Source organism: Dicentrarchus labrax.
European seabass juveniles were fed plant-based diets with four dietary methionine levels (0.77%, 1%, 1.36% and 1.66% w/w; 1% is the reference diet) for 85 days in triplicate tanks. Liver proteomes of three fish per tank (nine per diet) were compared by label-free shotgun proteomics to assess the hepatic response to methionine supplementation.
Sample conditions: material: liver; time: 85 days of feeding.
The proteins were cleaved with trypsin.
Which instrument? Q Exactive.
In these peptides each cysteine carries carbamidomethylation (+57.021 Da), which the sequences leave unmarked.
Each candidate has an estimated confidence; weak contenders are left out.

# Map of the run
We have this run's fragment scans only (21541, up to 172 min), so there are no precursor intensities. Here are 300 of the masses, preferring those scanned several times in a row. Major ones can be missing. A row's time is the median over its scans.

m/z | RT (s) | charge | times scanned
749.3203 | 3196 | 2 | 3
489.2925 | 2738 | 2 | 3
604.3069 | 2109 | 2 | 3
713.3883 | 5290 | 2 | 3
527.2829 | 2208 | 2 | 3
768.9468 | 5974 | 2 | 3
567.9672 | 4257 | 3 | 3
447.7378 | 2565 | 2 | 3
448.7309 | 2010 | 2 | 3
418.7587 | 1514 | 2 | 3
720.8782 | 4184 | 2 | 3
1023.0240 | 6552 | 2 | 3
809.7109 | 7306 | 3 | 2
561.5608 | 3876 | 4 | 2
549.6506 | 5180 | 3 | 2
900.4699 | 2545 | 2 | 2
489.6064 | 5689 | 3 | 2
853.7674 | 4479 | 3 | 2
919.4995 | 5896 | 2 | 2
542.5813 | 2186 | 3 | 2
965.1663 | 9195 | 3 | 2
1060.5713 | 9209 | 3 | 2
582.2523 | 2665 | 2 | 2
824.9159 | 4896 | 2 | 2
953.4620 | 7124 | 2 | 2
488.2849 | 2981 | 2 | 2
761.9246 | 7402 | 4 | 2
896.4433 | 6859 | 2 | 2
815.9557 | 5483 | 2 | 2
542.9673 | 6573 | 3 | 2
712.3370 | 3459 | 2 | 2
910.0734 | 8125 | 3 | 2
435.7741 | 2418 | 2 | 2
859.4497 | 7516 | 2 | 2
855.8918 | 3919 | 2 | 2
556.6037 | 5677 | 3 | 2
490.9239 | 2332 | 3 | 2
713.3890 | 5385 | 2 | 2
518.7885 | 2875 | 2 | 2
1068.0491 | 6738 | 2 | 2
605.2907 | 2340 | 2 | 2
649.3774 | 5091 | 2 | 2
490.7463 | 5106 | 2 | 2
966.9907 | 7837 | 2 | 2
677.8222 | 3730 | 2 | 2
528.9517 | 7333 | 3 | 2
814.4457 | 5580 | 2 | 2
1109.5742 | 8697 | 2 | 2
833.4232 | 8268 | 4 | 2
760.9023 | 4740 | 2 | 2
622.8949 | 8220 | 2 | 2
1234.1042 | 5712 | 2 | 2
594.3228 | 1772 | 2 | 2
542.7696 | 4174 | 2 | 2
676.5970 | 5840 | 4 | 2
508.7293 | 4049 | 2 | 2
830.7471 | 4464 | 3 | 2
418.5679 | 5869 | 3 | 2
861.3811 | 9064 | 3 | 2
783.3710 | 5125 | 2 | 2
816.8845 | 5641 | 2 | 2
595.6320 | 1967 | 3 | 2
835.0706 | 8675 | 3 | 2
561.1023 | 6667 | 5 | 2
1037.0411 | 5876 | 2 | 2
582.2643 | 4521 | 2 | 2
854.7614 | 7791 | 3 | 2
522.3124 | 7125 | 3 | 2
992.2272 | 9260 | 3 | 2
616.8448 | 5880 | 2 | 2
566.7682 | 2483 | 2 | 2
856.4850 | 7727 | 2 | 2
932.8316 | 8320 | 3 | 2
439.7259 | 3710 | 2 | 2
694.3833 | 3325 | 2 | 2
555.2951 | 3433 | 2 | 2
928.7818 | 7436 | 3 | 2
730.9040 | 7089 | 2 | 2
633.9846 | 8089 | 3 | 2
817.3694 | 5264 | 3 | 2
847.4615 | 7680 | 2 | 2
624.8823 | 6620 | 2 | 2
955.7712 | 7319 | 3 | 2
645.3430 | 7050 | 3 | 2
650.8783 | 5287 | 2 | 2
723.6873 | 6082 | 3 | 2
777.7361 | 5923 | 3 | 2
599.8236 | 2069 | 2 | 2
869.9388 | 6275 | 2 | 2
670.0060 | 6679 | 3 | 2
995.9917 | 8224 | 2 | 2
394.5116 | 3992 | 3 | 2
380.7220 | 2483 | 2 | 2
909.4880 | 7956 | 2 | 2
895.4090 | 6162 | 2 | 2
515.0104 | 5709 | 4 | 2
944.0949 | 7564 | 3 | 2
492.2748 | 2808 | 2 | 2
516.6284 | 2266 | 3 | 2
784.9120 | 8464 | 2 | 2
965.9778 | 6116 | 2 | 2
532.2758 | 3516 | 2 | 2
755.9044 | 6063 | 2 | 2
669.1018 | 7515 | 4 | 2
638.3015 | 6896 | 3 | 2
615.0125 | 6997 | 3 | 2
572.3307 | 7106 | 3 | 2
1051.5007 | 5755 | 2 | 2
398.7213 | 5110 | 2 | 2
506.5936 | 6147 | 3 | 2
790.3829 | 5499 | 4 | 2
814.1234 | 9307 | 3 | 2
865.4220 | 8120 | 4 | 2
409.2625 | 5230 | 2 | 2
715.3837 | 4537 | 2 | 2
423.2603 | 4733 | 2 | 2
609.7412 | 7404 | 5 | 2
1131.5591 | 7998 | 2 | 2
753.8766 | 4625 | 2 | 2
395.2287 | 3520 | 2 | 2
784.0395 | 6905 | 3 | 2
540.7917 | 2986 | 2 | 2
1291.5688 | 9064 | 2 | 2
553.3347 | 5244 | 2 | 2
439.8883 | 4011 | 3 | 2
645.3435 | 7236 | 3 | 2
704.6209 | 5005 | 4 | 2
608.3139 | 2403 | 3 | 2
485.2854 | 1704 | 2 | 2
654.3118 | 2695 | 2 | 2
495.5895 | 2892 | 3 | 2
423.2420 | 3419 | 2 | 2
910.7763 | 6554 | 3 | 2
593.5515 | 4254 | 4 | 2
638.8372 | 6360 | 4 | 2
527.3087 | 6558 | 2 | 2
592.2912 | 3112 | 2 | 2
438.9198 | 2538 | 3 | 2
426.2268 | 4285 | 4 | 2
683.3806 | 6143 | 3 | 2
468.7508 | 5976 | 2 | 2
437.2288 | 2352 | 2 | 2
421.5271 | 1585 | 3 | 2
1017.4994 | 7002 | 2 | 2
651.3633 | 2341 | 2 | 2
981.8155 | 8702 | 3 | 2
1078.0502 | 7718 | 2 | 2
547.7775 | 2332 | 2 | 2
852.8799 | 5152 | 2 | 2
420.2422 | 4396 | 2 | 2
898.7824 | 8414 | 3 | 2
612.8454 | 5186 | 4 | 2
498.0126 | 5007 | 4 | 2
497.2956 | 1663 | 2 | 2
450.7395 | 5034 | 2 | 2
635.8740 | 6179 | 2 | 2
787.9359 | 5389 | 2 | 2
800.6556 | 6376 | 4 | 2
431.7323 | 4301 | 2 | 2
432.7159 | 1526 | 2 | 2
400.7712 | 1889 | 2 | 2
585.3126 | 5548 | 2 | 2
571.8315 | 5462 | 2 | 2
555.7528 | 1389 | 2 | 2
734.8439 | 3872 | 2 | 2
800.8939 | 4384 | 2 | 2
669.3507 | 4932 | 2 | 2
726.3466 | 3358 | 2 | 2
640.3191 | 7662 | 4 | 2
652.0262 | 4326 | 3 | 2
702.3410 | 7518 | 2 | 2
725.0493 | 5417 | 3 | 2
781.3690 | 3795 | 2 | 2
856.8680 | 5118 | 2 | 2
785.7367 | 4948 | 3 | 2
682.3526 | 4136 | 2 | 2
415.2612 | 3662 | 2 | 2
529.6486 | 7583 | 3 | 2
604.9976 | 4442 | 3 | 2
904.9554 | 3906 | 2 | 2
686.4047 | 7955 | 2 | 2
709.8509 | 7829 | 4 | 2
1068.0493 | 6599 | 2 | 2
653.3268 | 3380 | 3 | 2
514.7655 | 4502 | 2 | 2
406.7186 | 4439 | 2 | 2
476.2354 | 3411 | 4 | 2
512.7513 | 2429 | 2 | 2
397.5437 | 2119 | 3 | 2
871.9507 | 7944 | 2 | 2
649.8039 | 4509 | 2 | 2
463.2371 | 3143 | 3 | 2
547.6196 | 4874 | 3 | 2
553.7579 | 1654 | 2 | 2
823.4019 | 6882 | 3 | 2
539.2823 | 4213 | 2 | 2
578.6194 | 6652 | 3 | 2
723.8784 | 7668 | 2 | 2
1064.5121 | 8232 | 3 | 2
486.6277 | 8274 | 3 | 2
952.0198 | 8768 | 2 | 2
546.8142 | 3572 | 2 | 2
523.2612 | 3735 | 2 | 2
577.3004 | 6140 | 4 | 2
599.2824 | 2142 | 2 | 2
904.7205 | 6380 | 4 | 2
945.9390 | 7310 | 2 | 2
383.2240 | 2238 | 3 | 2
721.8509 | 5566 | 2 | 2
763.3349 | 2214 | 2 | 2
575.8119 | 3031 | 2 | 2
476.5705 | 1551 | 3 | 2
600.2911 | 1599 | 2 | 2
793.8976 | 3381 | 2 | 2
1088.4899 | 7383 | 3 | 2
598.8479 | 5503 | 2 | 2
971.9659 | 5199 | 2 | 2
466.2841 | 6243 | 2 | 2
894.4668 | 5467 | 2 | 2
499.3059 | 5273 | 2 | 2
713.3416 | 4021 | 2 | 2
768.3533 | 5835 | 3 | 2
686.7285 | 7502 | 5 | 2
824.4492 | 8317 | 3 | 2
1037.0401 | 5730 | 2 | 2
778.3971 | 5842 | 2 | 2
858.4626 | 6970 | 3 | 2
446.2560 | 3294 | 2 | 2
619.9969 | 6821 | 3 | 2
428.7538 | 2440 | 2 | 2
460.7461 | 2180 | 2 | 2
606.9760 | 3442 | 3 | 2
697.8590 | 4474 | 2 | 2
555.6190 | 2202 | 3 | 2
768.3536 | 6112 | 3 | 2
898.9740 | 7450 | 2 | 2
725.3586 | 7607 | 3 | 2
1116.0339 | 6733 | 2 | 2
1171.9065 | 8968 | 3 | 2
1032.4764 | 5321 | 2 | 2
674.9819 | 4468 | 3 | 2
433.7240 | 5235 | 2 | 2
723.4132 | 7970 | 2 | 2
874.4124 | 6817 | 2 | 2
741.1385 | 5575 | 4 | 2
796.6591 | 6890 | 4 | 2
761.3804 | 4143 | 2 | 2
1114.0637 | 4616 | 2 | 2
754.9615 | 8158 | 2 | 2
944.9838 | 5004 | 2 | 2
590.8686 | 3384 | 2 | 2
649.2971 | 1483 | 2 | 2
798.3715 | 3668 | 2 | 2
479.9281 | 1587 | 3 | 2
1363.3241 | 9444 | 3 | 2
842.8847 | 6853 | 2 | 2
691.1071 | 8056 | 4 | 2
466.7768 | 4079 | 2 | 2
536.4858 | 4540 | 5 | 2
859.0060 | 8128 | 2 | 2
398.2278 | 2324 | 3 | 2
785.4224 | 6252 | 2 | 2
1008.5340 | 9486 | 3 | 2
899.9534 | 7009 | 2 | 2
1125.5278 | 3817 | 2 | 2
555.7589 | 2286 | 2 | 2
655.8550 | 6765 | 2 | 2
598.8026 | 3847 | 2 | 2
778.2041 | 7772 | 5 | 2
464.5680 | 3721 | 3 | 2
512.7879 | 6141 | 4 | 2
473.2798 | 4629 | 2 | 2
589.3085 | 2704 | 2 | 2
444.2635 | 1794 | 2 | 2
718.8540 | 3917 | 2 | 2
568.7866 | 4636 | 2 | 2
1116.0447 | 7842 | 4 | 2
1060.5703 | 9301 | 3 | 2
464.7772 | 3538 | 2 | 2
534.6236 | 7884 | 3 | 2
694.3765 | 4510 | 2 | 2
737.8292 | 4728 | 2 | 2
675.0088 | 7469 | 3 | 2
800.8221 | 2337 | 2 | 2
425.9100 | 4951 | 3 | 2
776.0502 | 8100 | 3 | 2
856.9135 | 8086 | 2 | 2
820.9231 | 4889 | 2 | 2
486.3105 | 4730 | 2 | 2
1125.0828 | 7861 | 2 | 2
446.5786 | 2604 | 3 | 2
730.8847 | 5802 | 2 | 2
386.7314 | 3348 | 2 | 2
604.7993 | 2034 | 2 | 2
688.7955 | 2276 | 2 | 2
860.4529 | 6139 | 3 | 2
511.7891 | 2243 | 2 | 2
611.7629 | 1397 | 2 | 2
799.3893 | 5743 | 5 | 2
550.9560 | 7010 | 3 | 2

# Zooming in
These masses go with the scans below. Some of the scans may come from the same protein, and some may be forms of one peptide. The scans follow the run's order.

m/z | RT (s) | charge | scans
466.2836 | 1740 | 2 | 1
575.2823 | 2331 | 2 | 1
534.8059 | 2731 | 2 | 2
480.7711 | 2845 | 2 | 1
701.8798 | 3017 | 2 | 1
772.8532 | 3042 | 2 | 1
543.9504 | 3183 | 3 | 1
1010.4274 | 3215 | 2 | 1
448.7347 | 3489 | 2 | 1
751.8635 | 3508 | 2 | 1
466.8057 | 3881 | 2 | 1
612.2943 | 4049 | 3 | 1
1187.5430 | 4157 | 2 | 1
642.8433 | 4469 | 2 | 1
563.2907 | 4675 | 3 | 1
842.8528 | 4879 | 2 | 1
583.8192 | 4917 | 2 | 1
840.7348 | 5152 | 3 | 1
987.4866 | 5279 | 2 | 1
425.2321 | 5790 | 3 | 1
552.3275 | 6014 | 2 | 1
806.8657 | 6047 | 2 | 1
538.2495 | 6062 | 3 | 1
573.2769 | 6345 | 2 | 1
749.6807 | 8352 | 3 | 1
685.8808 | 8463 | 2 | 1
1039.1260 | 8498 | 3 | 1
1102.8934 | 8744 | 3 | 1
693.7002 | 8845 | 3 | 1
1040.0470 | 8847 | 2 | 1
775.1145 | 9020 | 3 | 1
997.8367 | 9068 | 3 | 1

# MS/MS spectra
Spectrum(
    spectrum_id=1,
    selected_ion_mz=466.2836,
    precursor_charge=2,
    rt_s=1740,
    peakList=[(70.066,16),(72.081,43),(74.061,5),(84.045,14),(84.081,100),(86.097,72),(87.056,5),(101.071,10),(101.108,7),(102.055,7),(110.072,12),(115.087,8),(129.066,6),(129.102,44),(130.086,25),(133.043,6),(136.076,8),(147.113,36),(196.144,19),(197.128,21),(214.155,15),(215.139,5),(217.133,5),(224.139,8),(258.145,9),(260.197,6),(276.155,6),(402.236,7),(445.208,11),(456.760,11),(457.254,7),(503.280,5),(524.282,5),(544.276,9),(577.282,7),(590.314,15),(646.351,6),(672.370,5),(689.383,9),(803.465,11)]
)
Fragment assignments: 147.113 [y1] | 260.197 [y2] | 803.465 [y7] | 402.236 [y7^2] | 672.370 [b6] | 129.102 [y1-H2O] | 130.086 [y1-NH3] | 689.383 [y6-NH3] | 101.108 [a1] | 445.208 [PFAE internal] | 544.276 [PFAEV internal] | 70.066 [imm(P)] | 72.081 [imm(V)] | 84.045 [imm(E-H2O)] | 84.081 [imm(K-NH3)] | 86.097 [imm(L/I)] | 102.055 [imm(E)]
Best match: KPFAEVIK - 90%

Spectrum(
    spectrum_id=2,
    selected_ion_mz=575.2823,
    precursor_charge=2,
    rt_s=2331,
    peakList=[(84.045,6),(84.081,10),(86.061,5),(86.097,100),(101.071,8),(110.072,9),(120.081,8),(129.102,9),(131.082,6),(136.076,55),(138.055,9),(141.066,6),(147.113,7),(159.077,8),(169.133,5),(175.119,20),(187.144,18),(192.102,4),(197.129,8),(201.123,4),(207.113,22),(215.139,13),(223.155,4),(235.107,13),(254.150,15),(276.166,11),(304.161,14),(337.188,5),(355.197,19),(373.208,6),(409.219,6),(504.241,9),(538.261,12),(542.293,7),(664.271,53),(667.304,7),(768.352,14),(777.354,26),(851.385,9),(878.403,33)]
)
Fragment assignments: 175.119 [y1] | 304.161 [y2] | 504.241 [y4] | 664.271 [y5] | 777.354 [y6] | 878.403 [y7] | 159.077 [b2] | 373.208 [b4] | 538.261 [y9-NH3^2] | 141.066 [b2-H2O] | 254.150 [b3-H2O] | 355.197 [b4-H2O] | 131.082 [a2] | 187.144 [TI-CO internal] | 197.129 [TI-H2O internal] | 215.139 [TI internal] | 84.045 [imm(E-H2O)] | 86.097 [imm(L/I)]
Best match: GTITICAEER - 99%

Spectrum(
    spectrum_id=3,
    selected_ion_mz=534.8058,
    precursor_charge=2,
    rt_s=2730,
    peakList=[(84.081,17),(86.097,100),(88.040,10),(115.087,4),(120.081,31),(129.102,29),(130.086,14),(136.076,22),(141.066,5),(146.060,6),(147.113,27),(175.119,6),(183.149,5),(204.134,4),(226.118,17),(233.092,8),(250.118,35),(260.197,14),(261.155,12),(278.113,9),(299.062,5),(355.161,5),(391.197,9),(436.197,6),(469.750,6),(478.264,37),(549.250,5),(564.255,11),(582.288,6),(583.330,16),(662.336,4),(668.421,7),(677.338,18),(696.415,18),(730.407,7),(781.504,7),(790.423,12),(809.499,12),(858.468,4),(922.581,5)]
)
Fragment assignments: 147.113 [y1] | 261.155 [y2] | 730.407 [y6] | 858.468 [y7] | 478.264 [y8^2] | 582.288 [b5] | 129.102 [y1-H2O] | 130.086 [y1-NH3] | 469.750 [y8-NH3^2] | 183.149 [a2] | 355.161 [PQE internal] | 84.081 [imm(K-NH3)] | 86.097 [imm(L/I)]
Best match: IPQENLLNK - 99%
Likely also present: RAQLNIILK [z=2] - 260.197 [y2] | 583.330 [b5] | 696.415 [b6] | 809.499 [b7] | 922.581 [b8]

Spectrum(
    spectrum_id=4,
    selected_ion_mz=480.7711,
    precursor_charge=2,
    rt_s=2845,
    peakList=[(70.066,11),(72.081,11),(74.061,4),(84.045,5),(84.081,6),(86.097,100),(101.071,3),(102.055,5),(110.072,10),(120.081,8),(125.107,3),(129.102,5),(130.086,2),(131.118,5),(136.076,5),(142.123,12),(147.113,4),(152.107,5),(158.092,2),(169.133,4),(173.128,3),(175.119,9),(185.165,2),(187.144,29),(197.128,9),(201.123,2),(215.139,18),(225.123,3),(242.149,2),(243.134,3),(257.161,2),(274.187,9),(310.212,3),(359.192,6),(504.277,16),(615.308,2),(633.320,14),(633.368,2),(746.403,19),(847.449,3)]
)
Fragment assignments: 175.119 [y1] | 274.187 [y2] | 504.277 [y4] | 633.320 [y5] | 746.403 [y6] | 847.449 [y7] | 215.139 [b2] | 158.092 [y1-NH3] | 257.161 [y2-NH3] | 615.308 [y5-H2O] | 197.128 [b2-H2O] | 310.212 [b3-H2O] | 187.144 [a2] | 225.123 [LE-H2O internal] | 243.134 [LE internal] | 72.081 [imm(V)] | 74.061 [imm(T)] | 84.045 [imm(E-H2O)] | 86.097 [imm(L/I)] | 102.055 [imm(E)]
Best match: LTLETEVR - 99%

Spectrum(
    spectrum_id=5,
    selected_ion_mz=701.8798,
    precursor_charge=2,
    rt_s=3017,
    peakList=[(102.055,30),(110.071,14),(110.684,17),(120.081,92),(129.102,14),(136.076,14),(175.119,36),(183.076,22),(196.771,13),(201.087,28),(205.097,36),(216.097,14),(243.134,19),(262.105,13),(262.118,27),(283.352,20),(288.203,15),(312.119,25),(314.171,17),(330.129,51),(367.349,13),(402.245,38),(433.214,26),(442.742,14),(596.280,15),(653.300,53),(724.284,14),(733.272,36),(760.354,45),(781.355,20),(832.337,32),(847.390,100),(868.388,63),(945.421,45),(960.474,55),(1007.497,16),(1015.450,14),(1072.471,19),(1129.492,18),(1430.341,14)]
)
Fragment assignments: 175.119 [y1] | 288.203 [y2] | 402.245 [y3] | 201.087 [b2] | 314.171 [b3] | 183.076 [b2-H2O] | 102.055 [a1]
Best match: EALM[Oxidation]IIQWNIR - 45%; else none of these - 55%

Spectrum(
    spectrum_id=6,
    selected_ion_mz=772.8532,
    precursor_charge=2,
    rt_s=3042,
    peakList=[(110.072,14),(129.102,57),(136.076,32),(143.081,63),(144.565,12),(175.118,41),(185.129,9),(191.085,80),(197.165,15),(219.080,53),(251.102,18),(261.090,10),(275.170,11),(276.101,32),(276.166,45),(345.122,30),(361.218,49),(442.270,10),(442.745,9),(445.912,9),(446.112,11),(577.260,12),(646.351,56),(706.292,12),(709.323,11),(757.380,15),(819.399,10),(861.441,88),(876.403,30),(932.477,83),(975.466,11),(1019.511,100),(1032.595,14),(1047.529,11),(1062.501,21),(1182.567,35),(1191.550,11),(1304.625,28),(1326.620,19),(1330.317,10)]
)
Fragment assignments: 175.118 [y1] | 361.218 [y3] | 646.351 [y6] | 861.441 [y8] | 932.477 [y9] | 1019.511 [y10] | 1182.567 [y11] | 1326.620 [y13] | 219.080 [b2] | 276.101 [b3] | 757.380 [y7-NH3] | 345.122 [b4-H2O] | 191.085 [a2] | 251.102 [SY internal] | 136.076 [imm(Y)]
Best match: SMGSYSASQGIDSVR - 99%

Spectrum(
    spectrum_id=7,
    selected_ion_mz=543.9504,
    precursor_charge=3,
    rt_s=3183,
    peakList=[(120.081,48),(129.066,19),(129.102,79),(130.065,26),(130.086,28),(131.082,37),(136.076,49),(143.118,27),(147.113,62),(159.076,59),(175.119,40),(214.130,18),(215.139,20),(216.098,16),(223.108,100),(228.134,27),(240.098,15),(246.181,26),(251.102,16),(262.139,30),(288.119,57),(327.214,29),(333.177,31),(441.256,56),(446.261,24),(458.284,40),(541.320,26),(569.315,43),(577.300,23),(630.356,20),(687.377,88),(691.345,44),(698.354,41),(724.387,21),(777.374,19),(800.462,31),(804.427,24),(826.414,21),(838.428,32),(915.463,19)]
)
Fragment assignments: 147.113 [y1] | 262.139 [y2] | 333.177 [y3] | 446.261 [y4] | 577.300 [y5] | 691.345 [y6] | 804.427 [y7] | 214.130 [b2] | 327.214 [b3] | 441.256 [b4] | 569.315 [b5] | 698.354 [b6] | 826.414 [b7] | 129.102 [y1-H2O] | 130.086 [y1-NH3] | 915.463 [y8-NH3] | 541.320 [a5]
Best match: RGLNQEQLNMLADK - 99%

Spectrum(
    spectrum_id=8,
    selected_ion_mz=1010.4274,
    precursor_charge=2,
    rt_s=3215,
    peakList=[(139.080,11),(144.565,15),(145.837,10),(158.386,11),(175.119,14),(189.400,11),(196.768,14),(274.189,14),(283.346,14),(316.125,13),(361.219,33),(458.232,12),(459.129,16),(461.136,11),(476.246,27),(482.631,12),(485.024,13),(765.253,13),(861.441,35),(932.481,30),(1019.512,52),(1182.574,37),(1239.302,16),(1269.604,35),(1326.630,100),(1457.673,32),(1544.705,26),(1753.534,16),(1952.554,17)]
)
Compared with scan 6, this peptide measures about 475.15 Da heavier. Shared peaks include that scan's y1, y3, y8, y9, y10, y11 and y13.
Fragment assignments: 175.119 [y1] | 274.189 [y2] | 361.219 [y3] | 476.246 [y4] | 861.441 [y8] | 932.481 [y9] | 1019.512 [y10] | 1182.574 [y11] | 1269.604 [y12] | 1326.630 [y13] | 1457.673 [y14] | 1544.705 [y15] | 458.232 [y4-H2O] | 459.129 [b5-NH3] | 316.125 [GGNS internal]
Best match: SCGGNSMGSYSASQGIDSVR - 99%

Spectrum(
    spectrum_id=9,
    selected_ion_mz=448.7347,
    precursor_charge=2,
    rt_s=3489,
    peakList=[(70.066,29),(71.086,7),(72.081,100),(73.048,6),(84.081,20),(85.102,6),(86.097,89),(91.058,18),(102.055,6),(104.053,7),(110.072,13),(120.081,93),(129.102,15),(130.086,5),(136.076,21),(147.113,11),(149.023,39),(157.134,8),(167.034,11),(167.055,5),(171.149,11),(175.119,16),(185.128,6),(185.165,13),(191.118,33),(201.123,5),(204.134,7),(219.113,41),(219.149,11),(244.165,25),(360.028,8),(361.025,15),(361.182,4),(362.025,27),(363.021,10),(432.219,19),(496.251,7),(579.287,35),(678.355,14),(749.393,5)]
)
Fragment assignments: 175.119 [y1] | 361.182 [y3] | 432.219 [y4] | 579.287 [y5] | 678.355 [y6] | 749.393 [y7] | 219.113 [b2] | 191.118 [a2] | 72.081 [imm(V)] | 102.055 [imm(E)] | 120.081 [imm(F)]
Best match: FAVFAGER - 99%

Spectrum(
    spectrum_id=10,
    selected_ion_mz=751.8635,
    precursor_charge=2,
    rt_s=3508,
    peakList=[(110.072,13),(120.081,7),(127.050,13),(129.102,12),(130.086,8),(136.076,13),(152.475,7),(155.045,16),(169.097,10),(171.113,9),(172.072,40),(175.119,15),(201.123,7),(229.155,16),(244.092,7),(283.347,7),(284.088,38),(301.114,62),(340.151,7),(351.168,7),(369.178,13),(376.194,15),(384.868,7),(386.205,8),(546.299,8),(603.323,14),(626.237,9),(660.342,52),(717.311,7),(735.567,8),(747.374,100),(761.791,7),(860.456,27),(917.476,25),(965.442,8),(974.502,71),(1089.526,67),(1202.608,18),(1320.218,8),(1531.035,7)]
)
Fragment assignments: 175.119 [y1] | 376.194 [y4] | 546.299 [y6] | 603.323 [y7] | 660.342 [y8] | 747.374 [y9] | 860.456 [y10] | 917.476 [y11] | 974.502 [y12] | 1089.526 [y13] | 1202.608 [y14] | 172.072 [b2] | 301.114 [b3] | 155.045 [b2-NH3] | 284.088 [b3-NH3] | 626.237 [b7-NH3] | 171.113 [GL internal] | 201.123 [LS internal] | 244.092 [NE internal]
Best match: GNELDGGLSGGGLSGGR - 99%

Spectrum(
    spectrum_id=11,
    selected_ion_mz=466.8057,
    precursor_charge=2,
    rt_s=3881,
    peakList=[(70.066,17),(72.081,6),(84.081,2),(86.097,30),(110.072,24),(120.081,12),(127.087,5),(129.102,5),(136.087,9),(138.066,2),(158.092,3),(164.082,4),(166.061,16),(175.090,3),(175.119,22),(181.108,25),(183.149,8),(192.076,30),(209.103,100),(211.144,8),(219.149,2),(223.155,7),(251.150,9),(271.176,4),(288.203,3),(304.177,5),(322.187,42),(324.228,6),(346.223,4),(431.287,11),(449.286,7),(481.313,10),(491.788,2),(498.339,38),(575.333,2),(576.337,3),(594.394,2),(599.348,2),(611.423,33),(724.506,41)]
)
Fragment assignments: 175.119 [y1] | 288.203 [y2] | 498.339 [y4] | 611.423 [y5] | 724.506 [y6] | 431.287 [y7^2] | 209.103 [b2] | 322.187 [b3] | 158.092 [y1-NH3] | 271.176 [y2-NH3] | 481.313 [y4-NH3] | 594.394 [y5-NH3] | 304.177 [b3-H2O] | 181.108 [a2] | 183.149 [LP-CO internal] | 211.144 [LP internal] | 223.155 [HL-CO internal] | 251.150 [HL internal] | 324.228 [LLP internal] | 70.066 [imm(P)] | 86.097 [imm(L/I)] | 110.072 [imm(H)]
Best match: AHLLPLLR - 99%

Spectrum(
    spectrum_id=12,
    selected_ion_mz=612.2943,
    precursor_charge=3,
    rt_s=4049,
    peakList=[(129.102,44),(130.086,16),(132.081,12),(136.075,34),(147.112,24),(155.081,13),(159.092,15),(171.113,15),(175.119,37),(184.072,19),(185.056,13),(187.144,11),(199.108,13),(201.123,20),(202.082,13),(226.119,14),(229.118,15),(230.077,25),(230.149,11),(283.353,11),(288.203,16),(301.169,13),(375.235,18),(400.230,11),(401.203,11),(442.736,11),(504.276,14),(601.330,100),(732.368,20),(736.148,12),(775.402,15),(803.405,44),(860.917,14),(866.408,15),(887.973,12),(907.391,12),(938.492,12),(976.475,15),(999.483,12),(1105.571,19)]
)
Fragment assignments: 175.119 [y1] | 288.203 [y2] | 375.235 [y3] | 504.276 [y4] | 601.330 [y5] | 301.169 [y5^2] | 732.368 [y6] | 1105.571 [y9] | 803.405 [y14^2] | 860.917 [y15^2] | 230.077 [b2] | 202.082 [a2] | 201.123 [SL internal] | 136.075 [imm(Y)]
Best match: NDGSAERPYLMPESLR - 99%

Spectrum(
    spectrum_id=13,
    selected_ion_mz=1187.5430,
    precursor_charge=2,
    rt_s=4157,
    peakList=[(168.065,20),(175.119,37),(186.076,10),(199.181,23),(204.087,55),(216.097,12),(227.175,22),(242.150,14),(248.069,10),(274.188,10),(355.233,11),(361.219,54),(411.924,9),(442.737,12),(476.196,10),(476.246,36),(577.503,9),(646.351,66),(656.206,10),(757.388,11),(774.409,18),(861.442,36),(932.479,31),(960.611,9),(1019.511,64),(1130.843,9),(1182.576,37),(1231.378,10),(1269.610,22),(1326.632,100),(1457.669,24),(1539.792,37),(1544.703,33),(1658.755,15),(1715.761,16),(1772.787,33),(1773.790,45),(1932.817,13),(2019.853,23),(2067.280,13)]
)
Compared with scan 8, the neutral mass is about 354.23 Da heavier. Shared peaks include that scan's y8, y9, y10, y11, y12, y13, y14 and y15.
Fragment assignments: 175.119 [y1] | 274.188 [y2] | 361.219 [y3] | 476.246 [y4] | 646.351 [y6] | 774.409 [y7] | 861.442 [y8] | 932.479 [y9] | 1019.511 [y10] | 1182.576 [y11] | 1269.610 [y12] | 1326.632 [y13] | 1457.669 [y14] | 1544.703 [y15] | 1658.755 [y16] | 1715.761 [y17] | 1772.787 [y18] | 1932.817 [y19] | 2019.853 [y20] | 227.175 [b2] | 355.233 [b3] | 757.388 [y7-NH3] | 199.181 [a2] | 216.097 [QS internal] | 242.150 [LQ internal] | 248.069 [SC internal] | 1773.790 [y18 13C]
Best match: ILQSCGGNSMGSYSASQGIDSVR - 99%

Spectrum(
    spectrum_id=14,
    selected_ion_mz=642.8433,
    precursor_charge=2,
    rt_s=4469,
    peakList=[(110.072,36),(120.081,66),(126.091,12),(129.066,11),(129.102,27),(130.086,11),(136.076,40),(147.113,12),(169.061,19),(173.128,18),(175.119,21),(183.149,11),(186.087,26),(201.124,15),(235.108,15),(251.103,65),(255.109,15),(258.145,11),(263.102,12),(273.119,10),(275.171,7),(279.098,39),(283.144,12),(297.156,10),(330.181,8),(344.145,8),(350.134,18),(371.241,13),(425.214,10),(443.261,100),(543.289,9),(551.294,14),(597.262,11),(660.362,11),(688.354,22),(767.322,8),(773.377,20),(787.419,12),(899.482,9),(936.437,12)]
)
Fragment assignments: 147.113 [y1] | 275.171 [y2] | 443.261 [y4] | 899.482 [y8] | 186.087 [b2] | 273.119 [b3] | 129.102 [y1-H2O] | 130.086 [y1-NH3] | 258.145 [y2-NH3] | 169.061 [b2-NH3] | 255.109 [b3-H2O] | 297.156 [PAQ internal] | 344.145 [IDD internal]
Best match: GQSIDDLIPAQK - 99%
Likely also present: LSFYETGDVPR [z=2] - 175.119 [y1] | 201.124 [b2] | 371.241 [y3] | 543.289 [y5] | 773.377 [y7] | 936.437 [y8]

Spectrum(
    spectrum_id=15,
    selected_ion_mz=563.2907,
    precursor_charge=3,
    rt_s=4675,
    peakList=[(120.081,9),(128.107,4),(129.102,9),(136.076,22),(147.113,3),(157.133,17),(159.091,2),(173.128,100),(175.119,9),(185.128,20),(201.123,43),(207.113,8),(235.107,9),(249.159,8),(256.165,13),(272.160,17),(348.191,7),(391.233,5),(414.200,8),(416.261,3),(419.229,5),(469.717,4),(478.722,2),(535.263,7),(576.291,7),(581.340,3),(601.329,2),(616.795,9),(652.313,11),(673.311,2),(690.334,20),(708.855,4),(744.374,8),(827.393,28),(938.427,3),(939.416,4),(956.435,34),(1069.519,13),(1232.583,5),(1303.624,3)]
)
Fragment assignments: 175.119 [y1] | 416.261 [y3] | 576.291 [y4] | 690.334 [y5] | 827.393 [y6] | 414.200 [y6^2] | 956.435 [y7] | 478.722 [y7^2] | 1069.519 [y8] | 535.263 [y8^2] | 1232.583 [y9] | 616.795 [y9^2] | 1303.624 [y10] | 652.313 [y10^2] | 708.855 [y11^2] | 744.374 [y12^2] | 201.123 [b2] | 272.160 [b3] | 673.311 [y5-NH3] | 938.427 [y7-H2O] | 939.416 [y7-NH3] | 469.717 [y7-H2O^2] | 601.329 [b6-H2O] | 173.128 [a2] | 157.133 [LA-CO internal] | 185.128 [LA internal] | 207.113 [AY-CO internal] | 235.107 [AY internal] | 256.165 [ALA internal] | 348.191 [LAY internal] | 419.229 [ALAY internal] | 136.076 [imm(Y)]
Best match: SLALAYIEHNCLQR - 99%

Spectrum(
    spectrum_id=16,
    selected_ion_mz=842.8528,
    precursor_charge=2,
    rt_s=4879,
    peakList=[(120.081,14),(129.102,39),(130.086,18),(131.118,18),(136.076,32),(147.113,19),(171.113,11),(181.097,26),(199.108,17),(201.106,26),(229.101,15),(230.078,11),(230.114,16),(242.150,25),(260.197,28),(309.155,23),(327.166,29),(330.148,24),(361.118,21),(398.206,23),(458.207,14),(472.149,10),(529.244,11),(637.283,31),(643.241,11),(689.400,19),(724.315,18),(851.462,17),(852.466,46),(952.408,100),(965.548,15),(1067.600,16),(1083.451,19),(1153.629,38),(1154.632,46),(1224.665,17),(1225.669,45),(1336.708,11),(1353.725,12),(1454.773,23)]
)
Fragment assignments: 147.113 [y1] | 637.283 [y5] | 724.315 [y6] | 952.408 [y8] | 1083.451 [y9] | 242.150 [b2] | 129.102 [y1-H2O] | 130.086 [y1-NH3] | 361.118 [DNM internal] | 643.241 [PMSPDD internal] | 136.076 [imm(Y)]
Best match: LQDNMMPMSPDDYK - 90%

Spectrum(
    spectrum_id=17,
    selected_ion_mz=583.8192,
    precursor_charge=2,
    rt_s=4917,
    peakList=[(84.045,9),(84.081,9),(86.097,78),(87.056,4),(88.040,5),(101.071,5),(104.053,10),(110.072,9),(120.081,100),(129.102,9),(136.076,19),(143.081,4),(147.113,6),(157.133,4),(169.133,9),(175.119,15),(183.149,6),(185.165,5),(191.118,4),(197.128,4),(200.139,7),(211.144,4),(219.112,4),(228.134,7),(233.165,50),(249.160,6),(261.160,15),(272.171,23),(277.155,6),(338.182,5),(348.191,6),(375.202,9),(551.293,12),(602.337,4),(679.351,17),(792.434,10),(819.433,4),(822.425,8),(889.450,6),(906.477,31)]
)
Fragment assignments: 175.119 [y1] | 338.182 [y2] | 551.293 [y4] | 679.351 [y5] | 792.434 [y6] | 906.477 [y7] | 261.160 [b2] | 375.202 [b3] | 889.450 [y7-NH3] | 233.165 [a2] | 200.139 [IN-CO internal] | 228.134 [IN internal] | 84.045 [imm(Q-NH3)] | 86.097 [imm(L/I)] | 87.056 [imm(N)] | 101.071 [imm(Q)] | 120.081 [imm(F)] | 136.076 [imm(Y)]
Best match: FINLQNVYR - 99%

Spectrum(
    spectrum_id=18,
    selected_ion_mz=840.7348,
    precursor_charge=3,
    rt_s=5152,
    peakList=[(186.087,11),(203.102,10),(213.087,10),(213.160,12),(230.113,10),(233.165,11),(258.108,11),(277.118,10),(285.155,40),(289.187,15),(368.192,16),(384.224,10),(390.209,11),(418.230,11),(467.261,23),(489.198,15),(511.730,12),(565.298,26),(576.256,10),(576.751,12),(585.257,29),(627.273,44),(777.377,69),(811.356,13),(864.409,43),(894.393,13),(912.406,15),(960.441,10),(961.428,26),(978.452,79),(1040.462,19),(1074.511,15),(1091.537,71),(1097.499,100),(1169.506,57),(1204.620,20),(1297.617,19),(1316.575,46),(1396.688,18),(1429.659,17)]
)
Fragment assignments: 289.187 [y3] | 418.230 [y4] | 565.298 [y5] | 777.377 [y7] | 864.409 [y8] | 978.452 [y9] | 1091.537 [y10] | 1204.620 [y11] | 203.102 [b2] | 627.273 [b6] | 811.356 [b8] | 912.406 [b9] | 1040.462 [b10] | 1169.506 [b11] | 585.257 [b11^2] | 1316.575 [b12] | 1429.659 [b13] | 960.441 [y9-H2O] | 961.428 [y9-NH3] | 1074.511 [y10-NH3] | 894.393 [b9-H2O] | 511.730 [b10-H2O^2] | 576.256 [b11-H2O^2] | 213.087 [DP internal] | 230.113 [TQ internal] | 258.108 [QE internal] | 277.118 [EF internal] | 489.198 [PDFE internal]
Best match: TTATHDPSTQEFIINSPDFEAAK - 99%

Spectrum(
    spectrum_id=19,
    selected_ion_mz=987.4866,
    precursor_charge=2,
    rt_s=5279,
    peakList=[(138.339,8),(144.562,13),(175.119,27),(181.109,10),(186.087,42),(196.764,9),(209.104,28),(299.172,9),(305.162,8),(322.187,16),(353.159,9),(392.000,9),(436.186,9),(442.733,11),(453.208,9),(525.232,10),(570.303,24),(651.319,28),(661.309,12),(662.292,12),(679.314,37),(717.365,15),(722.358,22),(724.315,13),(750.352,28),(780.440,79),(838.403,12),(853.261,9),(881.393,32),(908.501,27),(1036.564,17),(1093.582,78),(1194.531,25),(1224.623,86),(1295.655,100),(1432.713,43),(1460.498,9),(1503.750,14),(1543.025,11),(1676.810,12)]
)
Fragment assignments: 175.119 [y1] | 322.187 [y2] | 570.303 [y4] | 780.440 [y6] | 908.501 [y7] | 1036.564 [y8] | 1093.582 [y9] | 1224.623 [y10] | 1295.655 [y11] | 1432.713 [y12] | 1503.750 [y13] | 838.403 [y15^2] | 186.087 [b2] | 299.172 [b3] | 679.314 [b7] | 750.352 [b8] | 881.393 [b9] | 1194.531 [b12] | 305.162 [y2-NH3] | 453.208 [b5-H2O] | 525.232 [b6-NH3] | 661.309 [b7-H2O] | 662.292 [b7-NH3] | 651.319 [a7] | 722.358 [a8] | 181.109 [AH-CO internal] | 209.104 [AH internal]
Best match: ANIGDAHAMGQQPITFFR - 99%

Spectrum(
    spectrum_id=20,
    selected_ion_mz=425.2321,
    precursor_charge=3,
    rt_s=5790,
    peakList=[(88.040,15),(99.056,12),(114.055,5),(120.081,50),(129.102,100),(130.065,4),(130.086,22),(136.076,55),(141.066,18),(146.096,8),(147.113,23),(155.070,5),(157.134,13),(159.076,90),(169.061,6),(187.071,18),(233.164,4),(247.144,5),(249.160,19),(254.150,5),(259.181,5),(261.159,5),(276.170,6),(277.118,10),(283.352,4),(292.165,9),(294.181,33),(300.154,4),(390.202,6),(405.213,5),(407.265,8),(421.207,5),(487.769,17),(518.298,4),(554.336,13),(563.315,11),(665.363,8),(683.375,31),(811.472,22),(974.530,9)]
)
Fragment assignments: 147.113 [y1] | 294.181 [y2] | 407.265 [y3] | 554.336 [y4] | 683.375 [y5] | 811.472 [y6] | 974.530 [y7] | 487.769 [y7^2] | 187.071 [b2] | 300.154 [b3] | 129.102 [y1-H2O] | 130.086 [y1-NH3] | 276.170 [y2-H2O] | 665.363 [y5-H2O] | 169.061 [b2-H2O] | 88.040 [a1] | 159.076 [a2] | 233.164 [FI-CO internal] | 261.159 [FI internal] | 277.118 [EF internal] | 292.165 [YK internal] | 390.202 [EFI internal] | 405.213 [KEF internal] | 421.207 [YKE internal] | 518.298 [KEFI internal] | 120.081 [imm(F)] | 136.076 [imm(Y)]
Best match: DAIYKEFIFK - 99%

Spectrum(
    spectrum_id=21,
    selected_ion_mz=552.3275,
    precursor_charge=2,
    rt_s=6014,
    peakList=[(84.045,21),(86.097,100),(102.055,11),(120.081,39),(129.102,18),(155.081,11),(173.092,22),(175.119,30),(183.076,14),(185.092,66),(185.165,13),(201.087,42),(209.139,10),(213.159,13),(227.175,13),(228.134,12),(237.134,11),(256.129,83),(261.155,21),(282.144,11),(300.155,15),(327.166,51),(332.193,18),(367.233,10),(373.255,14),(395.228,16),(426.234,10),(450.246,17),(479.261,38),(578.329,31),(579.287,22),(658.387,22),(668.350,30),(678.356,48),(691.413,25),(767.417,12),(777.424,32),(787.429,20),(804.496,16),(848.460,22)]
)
Fragment assignments: 261.155 [y2] | 332.193 [y3] | 479.261 [y4] | 578.329 [y5] | 691.413 [y6] | 804.496 [y7] | 201.087 [b2] | 300.155 [b3] | 129.102 [y1-H2O] | 183.076 [b2-H2O] | 282.144 [b3-H2O] | 395.228 [b4-H2O] | 102.055 [a1] | 173.092 [a2] | 185.165 [VL-CO internal] | 213.159 [VL internal] | 227.175 [LL internal] | 84.045 [imm(E-H2O)] | 86.097 [imm(L/I)] | 120.081 [imm(F)]
Best match: EAVLLVFANK - 65%; else EAVILVFANK - 30%

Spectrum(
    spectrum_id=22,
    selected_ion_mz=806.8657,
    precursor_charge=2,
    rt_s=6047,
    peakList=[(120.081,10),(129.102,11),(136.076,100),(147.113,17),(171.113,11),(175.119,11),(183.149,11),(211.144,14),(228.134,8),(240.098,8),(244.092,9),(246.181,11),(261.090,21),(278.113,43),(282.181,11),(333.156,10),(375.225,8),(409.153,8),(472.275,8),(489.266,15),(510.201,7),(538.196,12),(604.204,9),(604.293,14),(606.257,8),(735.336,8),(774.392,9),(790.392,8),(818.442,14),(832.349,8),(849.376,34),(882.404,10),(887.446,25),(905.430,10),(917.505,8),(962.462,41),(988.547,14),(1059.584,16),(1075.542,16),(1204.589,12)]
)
Fragment assignments: 147.113 [y1] | 246.181 [y2] | 375.225 [y3] | 489.266 [y4] | 604.293 [y5] | 735.336 [y6] | 849.376 [y7] | 962.462 [y8] | 1075.542 [y9] | 1204.589 [y10] | 278.113 [b3] | 409.153 [b4] | 538.196 [b5] | 129.102 [y1-H2O] | 832.349 [y7-NH3] | 510.201 [a5] | 228.134 [IN internal] | 244.092 [NE internal] | 261.090 [ME internal] | 136.076 [imm(Y)]
Best match: GGYMEIINMDNEVK - 90%

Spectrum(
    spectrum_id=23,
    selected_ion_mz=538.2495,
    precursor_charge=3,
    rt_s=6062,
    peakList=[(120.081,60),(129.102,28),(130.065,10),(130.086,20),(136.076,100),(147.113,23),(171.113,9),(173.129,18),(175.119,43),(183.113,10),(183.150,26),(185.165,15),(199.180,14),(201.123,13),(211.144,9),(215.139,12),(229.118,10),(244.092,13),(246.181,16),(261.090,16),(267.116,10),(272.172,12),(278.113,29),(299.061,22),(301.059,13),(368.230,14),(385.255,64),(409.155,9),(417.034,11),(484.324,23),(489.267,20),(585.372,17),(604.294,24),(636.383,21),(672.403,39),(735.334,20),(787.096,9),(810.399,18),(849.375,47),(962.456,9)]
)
Same neutral mass as scan 22, in a different charge state and at about the same time. The peaks in common include that scan's b4, y1, y2, y4, y5, y6, y7 and y8.
Fragment assignments: 147.113 [y1] | 246.181 [y2] | 489.267 [y4] | 604.294 [y5] | 735.334 [y6] | 849.375 [y7] | 962.456 [y8] | 278.113 [b3] | 409.155 [b4] | 129.102 [y1-H2O] | 130.086 [y1-NH3] | 136.076 [imm(Y)]
Best match: GGYMEIINMDNEVK - 99%

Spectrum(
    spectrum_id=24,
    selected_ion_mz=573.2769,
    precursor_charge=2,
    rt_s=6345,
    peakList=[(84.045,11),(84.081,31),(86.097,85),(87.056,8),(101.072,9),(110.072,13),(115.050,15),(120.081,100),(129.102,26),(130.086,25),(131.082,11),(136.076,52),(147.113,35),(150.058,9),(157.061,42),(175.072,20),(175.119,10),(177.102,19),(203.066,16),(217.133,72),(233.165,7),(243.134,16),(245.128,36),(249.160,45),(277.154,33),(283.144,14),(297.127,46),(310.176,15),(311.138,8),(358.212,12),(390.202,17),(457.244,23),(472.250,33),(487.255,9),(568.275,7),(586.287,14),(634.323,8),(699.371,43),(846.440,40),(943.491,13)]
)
Fragment assignments: 147.113 [y1] | 310.176 [y2] | 457.244 [y3] | 586.287 [y4] | 699.371 [y5] | 846.440 [y6] | 943.491 [y7] | 472.250 [y7^2] | 203.066 [b2] | 129.102 [y1-H2O] | 130.086 [y1-NH3] | 568.275 [y4-H2O] | 175.072 [a2] | 217.133 [PF-CO internal] | 243.134 [LE internal] | 245.128 [PF internal] | 283.144 [FY-CO internal] | 311.138 [FY internal] | 358.212 [PFL internal] | 390.202 [FLE internal] | 487.255 [PFLE internal] | 634.323 [PFLEF internal] | 84.045 [imm(E-H2O)] | 84.081 [imm(K-NH3)] | 86.097 [imm(L/I)] | 120.081 [imm(F)] | 136.076 [imm(Y)]
Best match: SDPFLEFYK - 99%

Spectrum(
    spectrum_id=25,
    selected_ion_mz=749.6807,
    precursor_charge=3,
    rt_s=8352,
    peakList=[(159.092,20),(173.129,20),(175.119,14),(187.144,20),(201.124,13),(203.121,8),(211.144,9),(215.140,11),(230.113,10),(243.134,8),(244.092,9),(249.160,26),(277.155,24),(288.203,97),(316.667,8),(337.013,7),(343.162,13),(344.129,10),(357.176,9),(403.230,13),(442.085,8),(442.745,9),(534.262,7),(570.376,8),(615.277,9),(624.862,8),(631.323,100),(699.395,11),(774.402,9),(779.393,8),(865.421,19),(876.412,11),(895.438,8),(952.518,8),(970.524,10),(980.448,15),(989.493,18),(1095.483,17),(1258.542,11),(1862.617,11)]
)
Fragment assignments: 175.119 [y1] | 288.203 [y2] | 403.230 [y3] | 631.323 [y5] | 865.421 [y7] | 980.448 [y8] | 1095.483 [y9] | 1258.542 [y10] | 277.155 [b2] | 876.412 [b7] | 989.493 [b8] | 249.160 [a2] | 215.140 [LE-CO internal] | 243.134 [LE internal] | 244.092 [DQ internal] | 343.162 [QVD internal] | 344.129 [PMD internal] | 357.176 [EQV internal]
Best match: YLEQVDQLYDDSFPMDIR - 99%

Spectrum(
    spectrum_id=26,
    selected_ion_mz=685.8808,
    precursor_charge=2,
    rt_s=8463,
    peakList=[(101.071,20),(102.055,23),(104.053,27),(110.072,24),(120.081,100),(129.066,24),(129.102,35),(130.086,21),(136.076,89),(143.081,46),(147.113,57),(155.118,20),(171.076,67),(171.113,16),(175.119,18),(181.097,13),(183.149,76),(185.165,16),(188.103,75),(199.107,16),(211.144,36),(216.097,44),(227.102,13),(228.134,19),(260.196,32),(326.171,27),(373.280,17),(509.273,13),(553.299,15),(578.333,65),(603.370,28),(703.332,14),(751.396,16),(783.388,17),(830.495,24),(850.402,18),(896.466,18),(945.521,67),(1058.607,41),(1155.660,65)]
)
Fragment assignments: 147.113 [y1] | 260.196 [y2] | 373.280 [y3] | 603.370 [y5] | 830.495 [y7] | 945.521 [y8] | 1058.607 [y9] | 1155.660 [y10] | 578.333 [y10^2] | 216.097 [b2] | 129.102 [y1-H2O] | 130.086 [y1-NH3] | 188.103 [a2] | 326.171 [PLD internal] | 553.299 [PLDNL internal] | 102.055 [imm(E)]
Best match: NTPLDNLTELLK - 99%

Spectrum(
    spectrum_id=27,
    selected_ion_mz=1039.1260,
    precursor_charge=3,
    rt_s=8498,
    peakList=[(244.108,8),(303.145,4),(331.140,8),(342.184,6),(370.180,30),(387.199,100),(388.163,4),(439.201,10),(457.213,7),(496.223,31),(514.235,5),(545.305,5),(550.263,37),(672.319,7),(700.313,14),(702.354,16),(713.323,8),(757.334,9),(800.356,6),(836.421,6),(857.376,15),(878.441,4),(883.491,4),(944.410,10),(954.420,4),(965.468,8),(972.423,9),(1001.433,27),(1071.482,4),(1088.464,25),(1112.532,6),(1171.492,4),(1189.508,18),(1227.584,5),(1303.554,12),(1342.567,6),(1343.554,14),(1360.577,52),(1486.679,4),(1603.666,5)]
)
Fragment assignments: 545.305 [y4] | 836.421 [y6] | 965.468 [y7] | 1112.532 [y8] | 972.423 [b8] | 1071.482 [b9] | 1342.567 [b23^2] | 954.420 [b8-H2O]
Best match: FTLDCTHPVEDGIM[Oxidation]DAANFEQYLQER - 90%

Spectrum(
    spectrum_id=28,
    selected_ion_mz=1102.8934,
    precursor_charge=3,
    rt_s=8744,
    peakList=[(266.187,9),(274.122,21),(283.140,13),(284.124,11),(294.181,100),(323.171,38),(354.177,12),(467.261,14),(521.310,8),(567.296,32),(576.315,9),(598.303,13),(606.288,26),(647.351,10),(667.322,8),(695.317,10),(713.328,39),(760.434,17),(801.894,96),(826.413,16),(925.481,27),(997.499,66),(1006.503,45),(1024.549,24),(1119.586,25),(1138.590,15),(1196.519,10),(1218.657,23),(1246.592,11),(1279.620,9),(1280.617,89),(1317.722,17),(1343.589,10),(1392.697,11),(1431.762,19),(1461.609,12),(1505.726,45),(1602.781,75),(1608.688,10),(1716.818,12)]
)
Fragment assignments: 521.310 [y4] | 997.499 [y8] | 1280.617 [y11] | 1505.726 [y13] | 1602.781 [y14] | 801.894 [y14^2] | 1716.818 [y15] | 274.122 [b2] | 567.296 [b5] | 1279.620 [b12] | 1392.697 [b13] | 283.140 [PGQ internal] | 284.124 [PGE internal] | 294.181 [PPV internal] | 323.171 [PPQ internal] | 354.177 [PGQA internal] | 467.261 [PGQAL internal] | 576.315 [PPVPGQ internal] | 598.303 [PGQALM internal] | 606.288 [PPQPGE internal]
Best match: LCPPVPGQALMDLVVNPPQPGEPSYENFIK - 90%

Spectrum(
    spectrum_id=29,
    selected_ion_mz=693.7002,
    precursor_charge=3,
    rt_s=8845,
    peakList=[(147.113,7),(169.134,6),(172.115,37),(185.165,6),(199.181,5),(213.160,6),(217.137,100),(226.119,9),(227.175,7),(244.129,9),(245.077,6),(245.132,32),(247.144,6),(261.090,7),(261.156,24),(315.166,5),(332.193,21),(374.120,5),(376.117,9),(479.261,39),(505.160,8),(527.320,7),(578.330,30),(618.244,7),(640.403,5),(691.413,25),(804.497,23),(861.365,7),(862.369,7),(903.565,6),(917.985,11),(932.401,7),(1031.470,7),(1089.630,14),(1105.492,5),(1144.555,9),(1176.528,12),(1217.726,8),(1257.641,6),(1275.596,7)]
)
Fragment assignments: 147.113 [y1] | 261.156 [y2] | 332.193 [y3] | 479.261 [y4] | 578.330 [y5] | 691.413 [y6] | 804.497 [y7] | 903.565 [y8] | 1089.630 [y10] | 1217.726 [y11] | 917.985 [y16^2] | 245.132 [b2] | 862.369 [b7] | 1105.492 [b9] | 1176.528 [b10] | 1275.596 [b11] | 244.129 [y2-NH3] | 315.166 [y3-NH3] | 217.137 [a2] | 185.165 [VL-CO internal] | 199.181 [LL-CO internal] | 213.160 [VL internal] | 227.175 [LL internal] | 245.077 [ED internal] | 247.144 [VF internal] | 261.090 [ME internal] | 374.120 [EDE internal] | 376.117 [MED internal] | 505.160 [MEDE internal]
Best match: MLMEDELKDAVLLVFANK - 99%

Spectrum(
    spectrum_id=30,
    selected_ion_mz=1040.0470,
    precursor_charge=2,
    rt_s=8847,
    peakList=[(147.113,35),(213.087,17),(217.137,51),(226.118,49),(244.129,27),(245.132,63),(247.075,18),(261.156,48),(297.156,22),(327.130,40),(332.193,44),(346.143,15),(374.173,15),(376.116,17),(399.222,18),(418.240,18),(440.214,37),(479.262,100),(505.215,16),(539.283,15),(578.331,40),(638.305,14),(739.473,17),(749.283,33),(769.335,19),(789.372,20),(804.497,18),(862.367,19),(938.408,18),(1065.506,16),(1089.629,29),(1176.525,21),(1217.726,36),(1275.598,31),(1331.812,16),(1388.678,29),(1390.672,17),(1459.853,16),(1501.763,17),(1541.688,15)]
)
The same neutral mass as scan 29, at another charge and at about the same time. Recurring here: scan 29's y1, y2, y3, y4, y5, y7, y10 and y11.
Fragment assignments: 147.113 [y1] | 261.156 [y2] | 332.193 [y3] | 479.262 [y4] | 578.331 [y5] | 804.497 [y7] | 1089.629 [y10] | 1217.726 [y11] | 1459.853 [y13] | 245.132 [b2] | 505.215 [b4] | 749.283 [b6] | 862.367 [b7] | 1176.525 [b10] | 1275.598 [b11] | 638.305 [b11^2] | 1388.678 [b12] | 1501.763 [b13] | 244.129 [y2-NH3] | 217.137 [a2] | 374.173 [LME internal] | 376.116 [MED internal] | 399.222 [DAVL internal]
Best match: MLMEDELKDAVLLVFANK - 99%

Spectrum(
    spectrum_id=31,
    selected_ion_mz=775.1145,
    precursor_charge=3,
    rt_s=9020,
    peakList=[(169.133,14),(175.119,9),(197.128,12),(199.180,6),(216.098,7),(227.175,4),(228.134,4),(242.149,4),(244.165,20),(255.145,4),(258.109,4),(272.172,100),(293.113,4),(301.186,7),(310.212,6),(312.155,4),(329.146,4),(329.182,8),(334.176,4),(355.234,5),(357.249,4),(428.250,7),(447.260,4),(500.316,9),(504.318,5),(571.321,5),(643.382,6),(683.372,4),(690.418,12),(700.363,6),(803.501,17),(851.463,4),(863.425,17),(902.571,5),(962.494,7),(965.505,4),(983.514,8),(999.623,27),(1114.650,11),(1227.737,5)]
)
Fragment assignments: 244.165 [y2] | 357.249 [y3] | 504.318 [y4] | 690.418 [y6] | 803.501 [y7] | 902.571 [y8] | 999.623 [y9] | 500.316 [y9^2] | 1114.650 [y10] | 1227.737 [y11] | 227.175 [b2] | 355.234 [b3] | 683.372 [b6] | 983.514 [b10] | 851.463 [b8-H2O] | 965.505 [b10-H2O] | 199.180 [a2] | 228.134 [GGI internal] | 310.212 [PVL internal] | 312.155 [DPV internal] | 329.146 [AQE internal] | 334.176 [SVF internal] | 447.260 [LSVF internal] | 643.382 [PVLSVF internal]
Best match: LLQAQESVGGILDPVLSVFLPK - 99%

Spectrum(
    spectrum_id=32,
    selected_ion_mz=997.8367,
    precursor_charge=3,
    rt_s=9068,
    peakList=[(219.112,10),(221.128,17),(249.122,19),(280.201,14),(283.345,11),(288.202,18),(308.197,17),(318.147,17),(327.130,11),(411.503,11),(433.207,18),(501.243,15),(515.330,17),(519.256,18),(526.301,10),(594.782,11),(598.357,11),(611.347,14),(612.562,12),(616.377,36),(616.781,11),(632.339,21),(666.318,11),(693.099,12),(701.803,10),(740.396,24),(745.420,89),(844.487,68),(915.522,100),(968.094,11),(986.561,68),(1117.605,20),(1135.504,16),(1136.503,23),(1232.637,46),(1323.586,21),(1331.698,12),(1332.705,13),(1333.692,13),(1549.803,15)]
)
Fragment assignments: -
Best match: unknown

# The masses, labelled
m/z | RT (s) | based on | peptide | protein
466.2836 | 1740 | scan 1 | KPFAEVIK | gpt
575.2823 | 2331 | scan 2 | GTITICAEER | Copine-3 (A0A8C4H6K2)
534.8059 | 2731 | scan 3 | IPQENLLNK | Acyl-coenzyme A oxidase (A0A8C4GXS4)
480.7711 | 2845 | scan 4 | LTLETEVR | Desmoplakin a (A0A8C4HWH1)
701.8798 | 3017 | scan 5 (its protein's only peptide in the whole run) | EALM[Oxidation]IIQWNIR (only a guess) | myh7ba, if the peptide is right (rests on one peptide)
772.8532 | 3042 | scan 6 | SMGSYSASQGIDSVR | gpt
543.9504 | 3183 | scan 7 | RGLNQEQLNMLADK | stat1a
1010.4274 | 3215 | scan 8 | SCGGNSMGSYSASQGIDSVR | gpt
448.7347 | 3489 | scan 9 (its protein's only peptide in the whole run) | FAVFAGER | Si:ch211-255i20.3 (A0A8P4GI60) (rests on one peptide)
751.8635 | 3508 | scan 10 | GNELDGGLSGGGLSGGR | EMILIN-1 (A0A8C4HRE7)
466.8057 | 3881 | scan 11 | AHLLPLLR | pcbd1
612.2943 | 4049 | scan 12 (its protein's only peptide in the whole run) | NDGSAERPYLMPESLR | Choline transporter-like protein (A0A8C4H6K3) (rests on one peptide)
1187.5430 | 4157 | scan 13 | ILQSCGGNSMGSYSASQGIDSVR | gpt
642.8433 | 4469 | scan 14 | GQSIDDLIPAQK | CKB
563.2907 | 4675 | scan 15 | SLALAYIEHNCLQR | Acyl-coenzyme A oxidase (A0A8C4GXS4)
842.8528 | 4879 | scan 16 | LQDNMMPMSPDDYK | stat1a
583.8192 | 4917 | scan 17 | FINLQNVYR | nae1
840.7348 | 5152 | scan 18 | TTATHDPSTQEFIINSPDFEAAK | Acyl-coenzyme A oxidase (A0A8C4GXS4)
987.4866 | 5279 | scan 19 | ANIGDAHAMGQQPITFFR | gpt
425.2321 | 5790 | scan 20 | DAIYKEFIFK | pcbd1
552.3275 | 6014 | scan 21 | EAVLLVFANK (I or L uncertain) | a variant or close relative of arf2b
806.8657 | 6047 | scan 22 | GGYMEIINMDNEVK | gpt
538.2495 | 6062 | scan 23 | GGYMEIINMDNEVK | gpt
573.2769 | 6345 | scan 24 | SDPFLEFYK | Copine-3 (A0A8C4H6K2)
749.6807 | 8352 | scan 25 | YLEQVDQLYDDSFPMDIR | stat1a
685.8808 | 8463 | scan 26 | NTPLDNLTELLK | Desmoplakin a (A0A8C4HWH1)
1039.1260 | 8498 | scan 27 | FTLDCTHPVEDGIM[Oxidation]DAANFEQYLQER | a variant or close relative of Large ribosomal subunit protein eL22 (A0A8C4I360)
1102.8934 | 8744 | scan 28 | LCPPVPGQALMDLVVNPPQPGEPSYENFIK | gpt
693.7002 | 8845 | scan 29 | MLMEDELKDAVLLVFANK | a variant or close relative of arf2b
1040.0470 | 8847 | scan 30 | MLMEDELKDAVLLVFANK | a variant or close relative of arf2b
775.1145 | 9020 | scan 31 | LLQAQESVGGILDPVLSVFLPK | Desmoplakin a (A0A8C4HWH1)
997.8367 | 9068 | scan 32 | unlabelled | -

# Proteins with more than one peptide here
- Scans 1, 6, 8, 13, 19, 22, 23 and 28: 7 peptides of alanine transaminase (gpt, A0A8C4HGV0). These scans cover residues 136-161, 189-211, 402-415 and 426-455 of its 573 residues.
- Scans 2 and 24: 2 peptides of Copine-3 (LOC127369596, A0A8C4H6K2). These scans cover residues 135-144 and 168-176 of its 554 residues.
- Scans 3, 15 and 18: 3 peptides of Acyl-coenzyme A oxidase (A0A8C4GXS4). These scans cover residues 232-254, 328-336 and 617-630 of its 731 residues.
- Scans 4, 26 and 31: 3 peptides of Desmoplakin a (LOC127373778, A0A8C4HWH1). These scans cover residues 410-421, 1690-1697 and 1973-1994 of its 2716 residues.
- Scans 7, 16 and 25: 3 peptides of Signal transducer and activator of transcription (stat1a, A0A8C4GH99). These scans cover residues 14-31, 508-521 and 718-731 of its 778 residues.
- Scans 11 and 20: 2 peptides of Pterin-4-alpha-carbinolamine dehydratase (pcbd1, A0A8C4E9V4). These scans cover residues 14-21 and 32-41 of its 102 residues.
- Scans 21, 29 and 30: 2 peptides of ADP-ribosylation factor (arf2b, A0A8P4G0C7) or of its close relatives.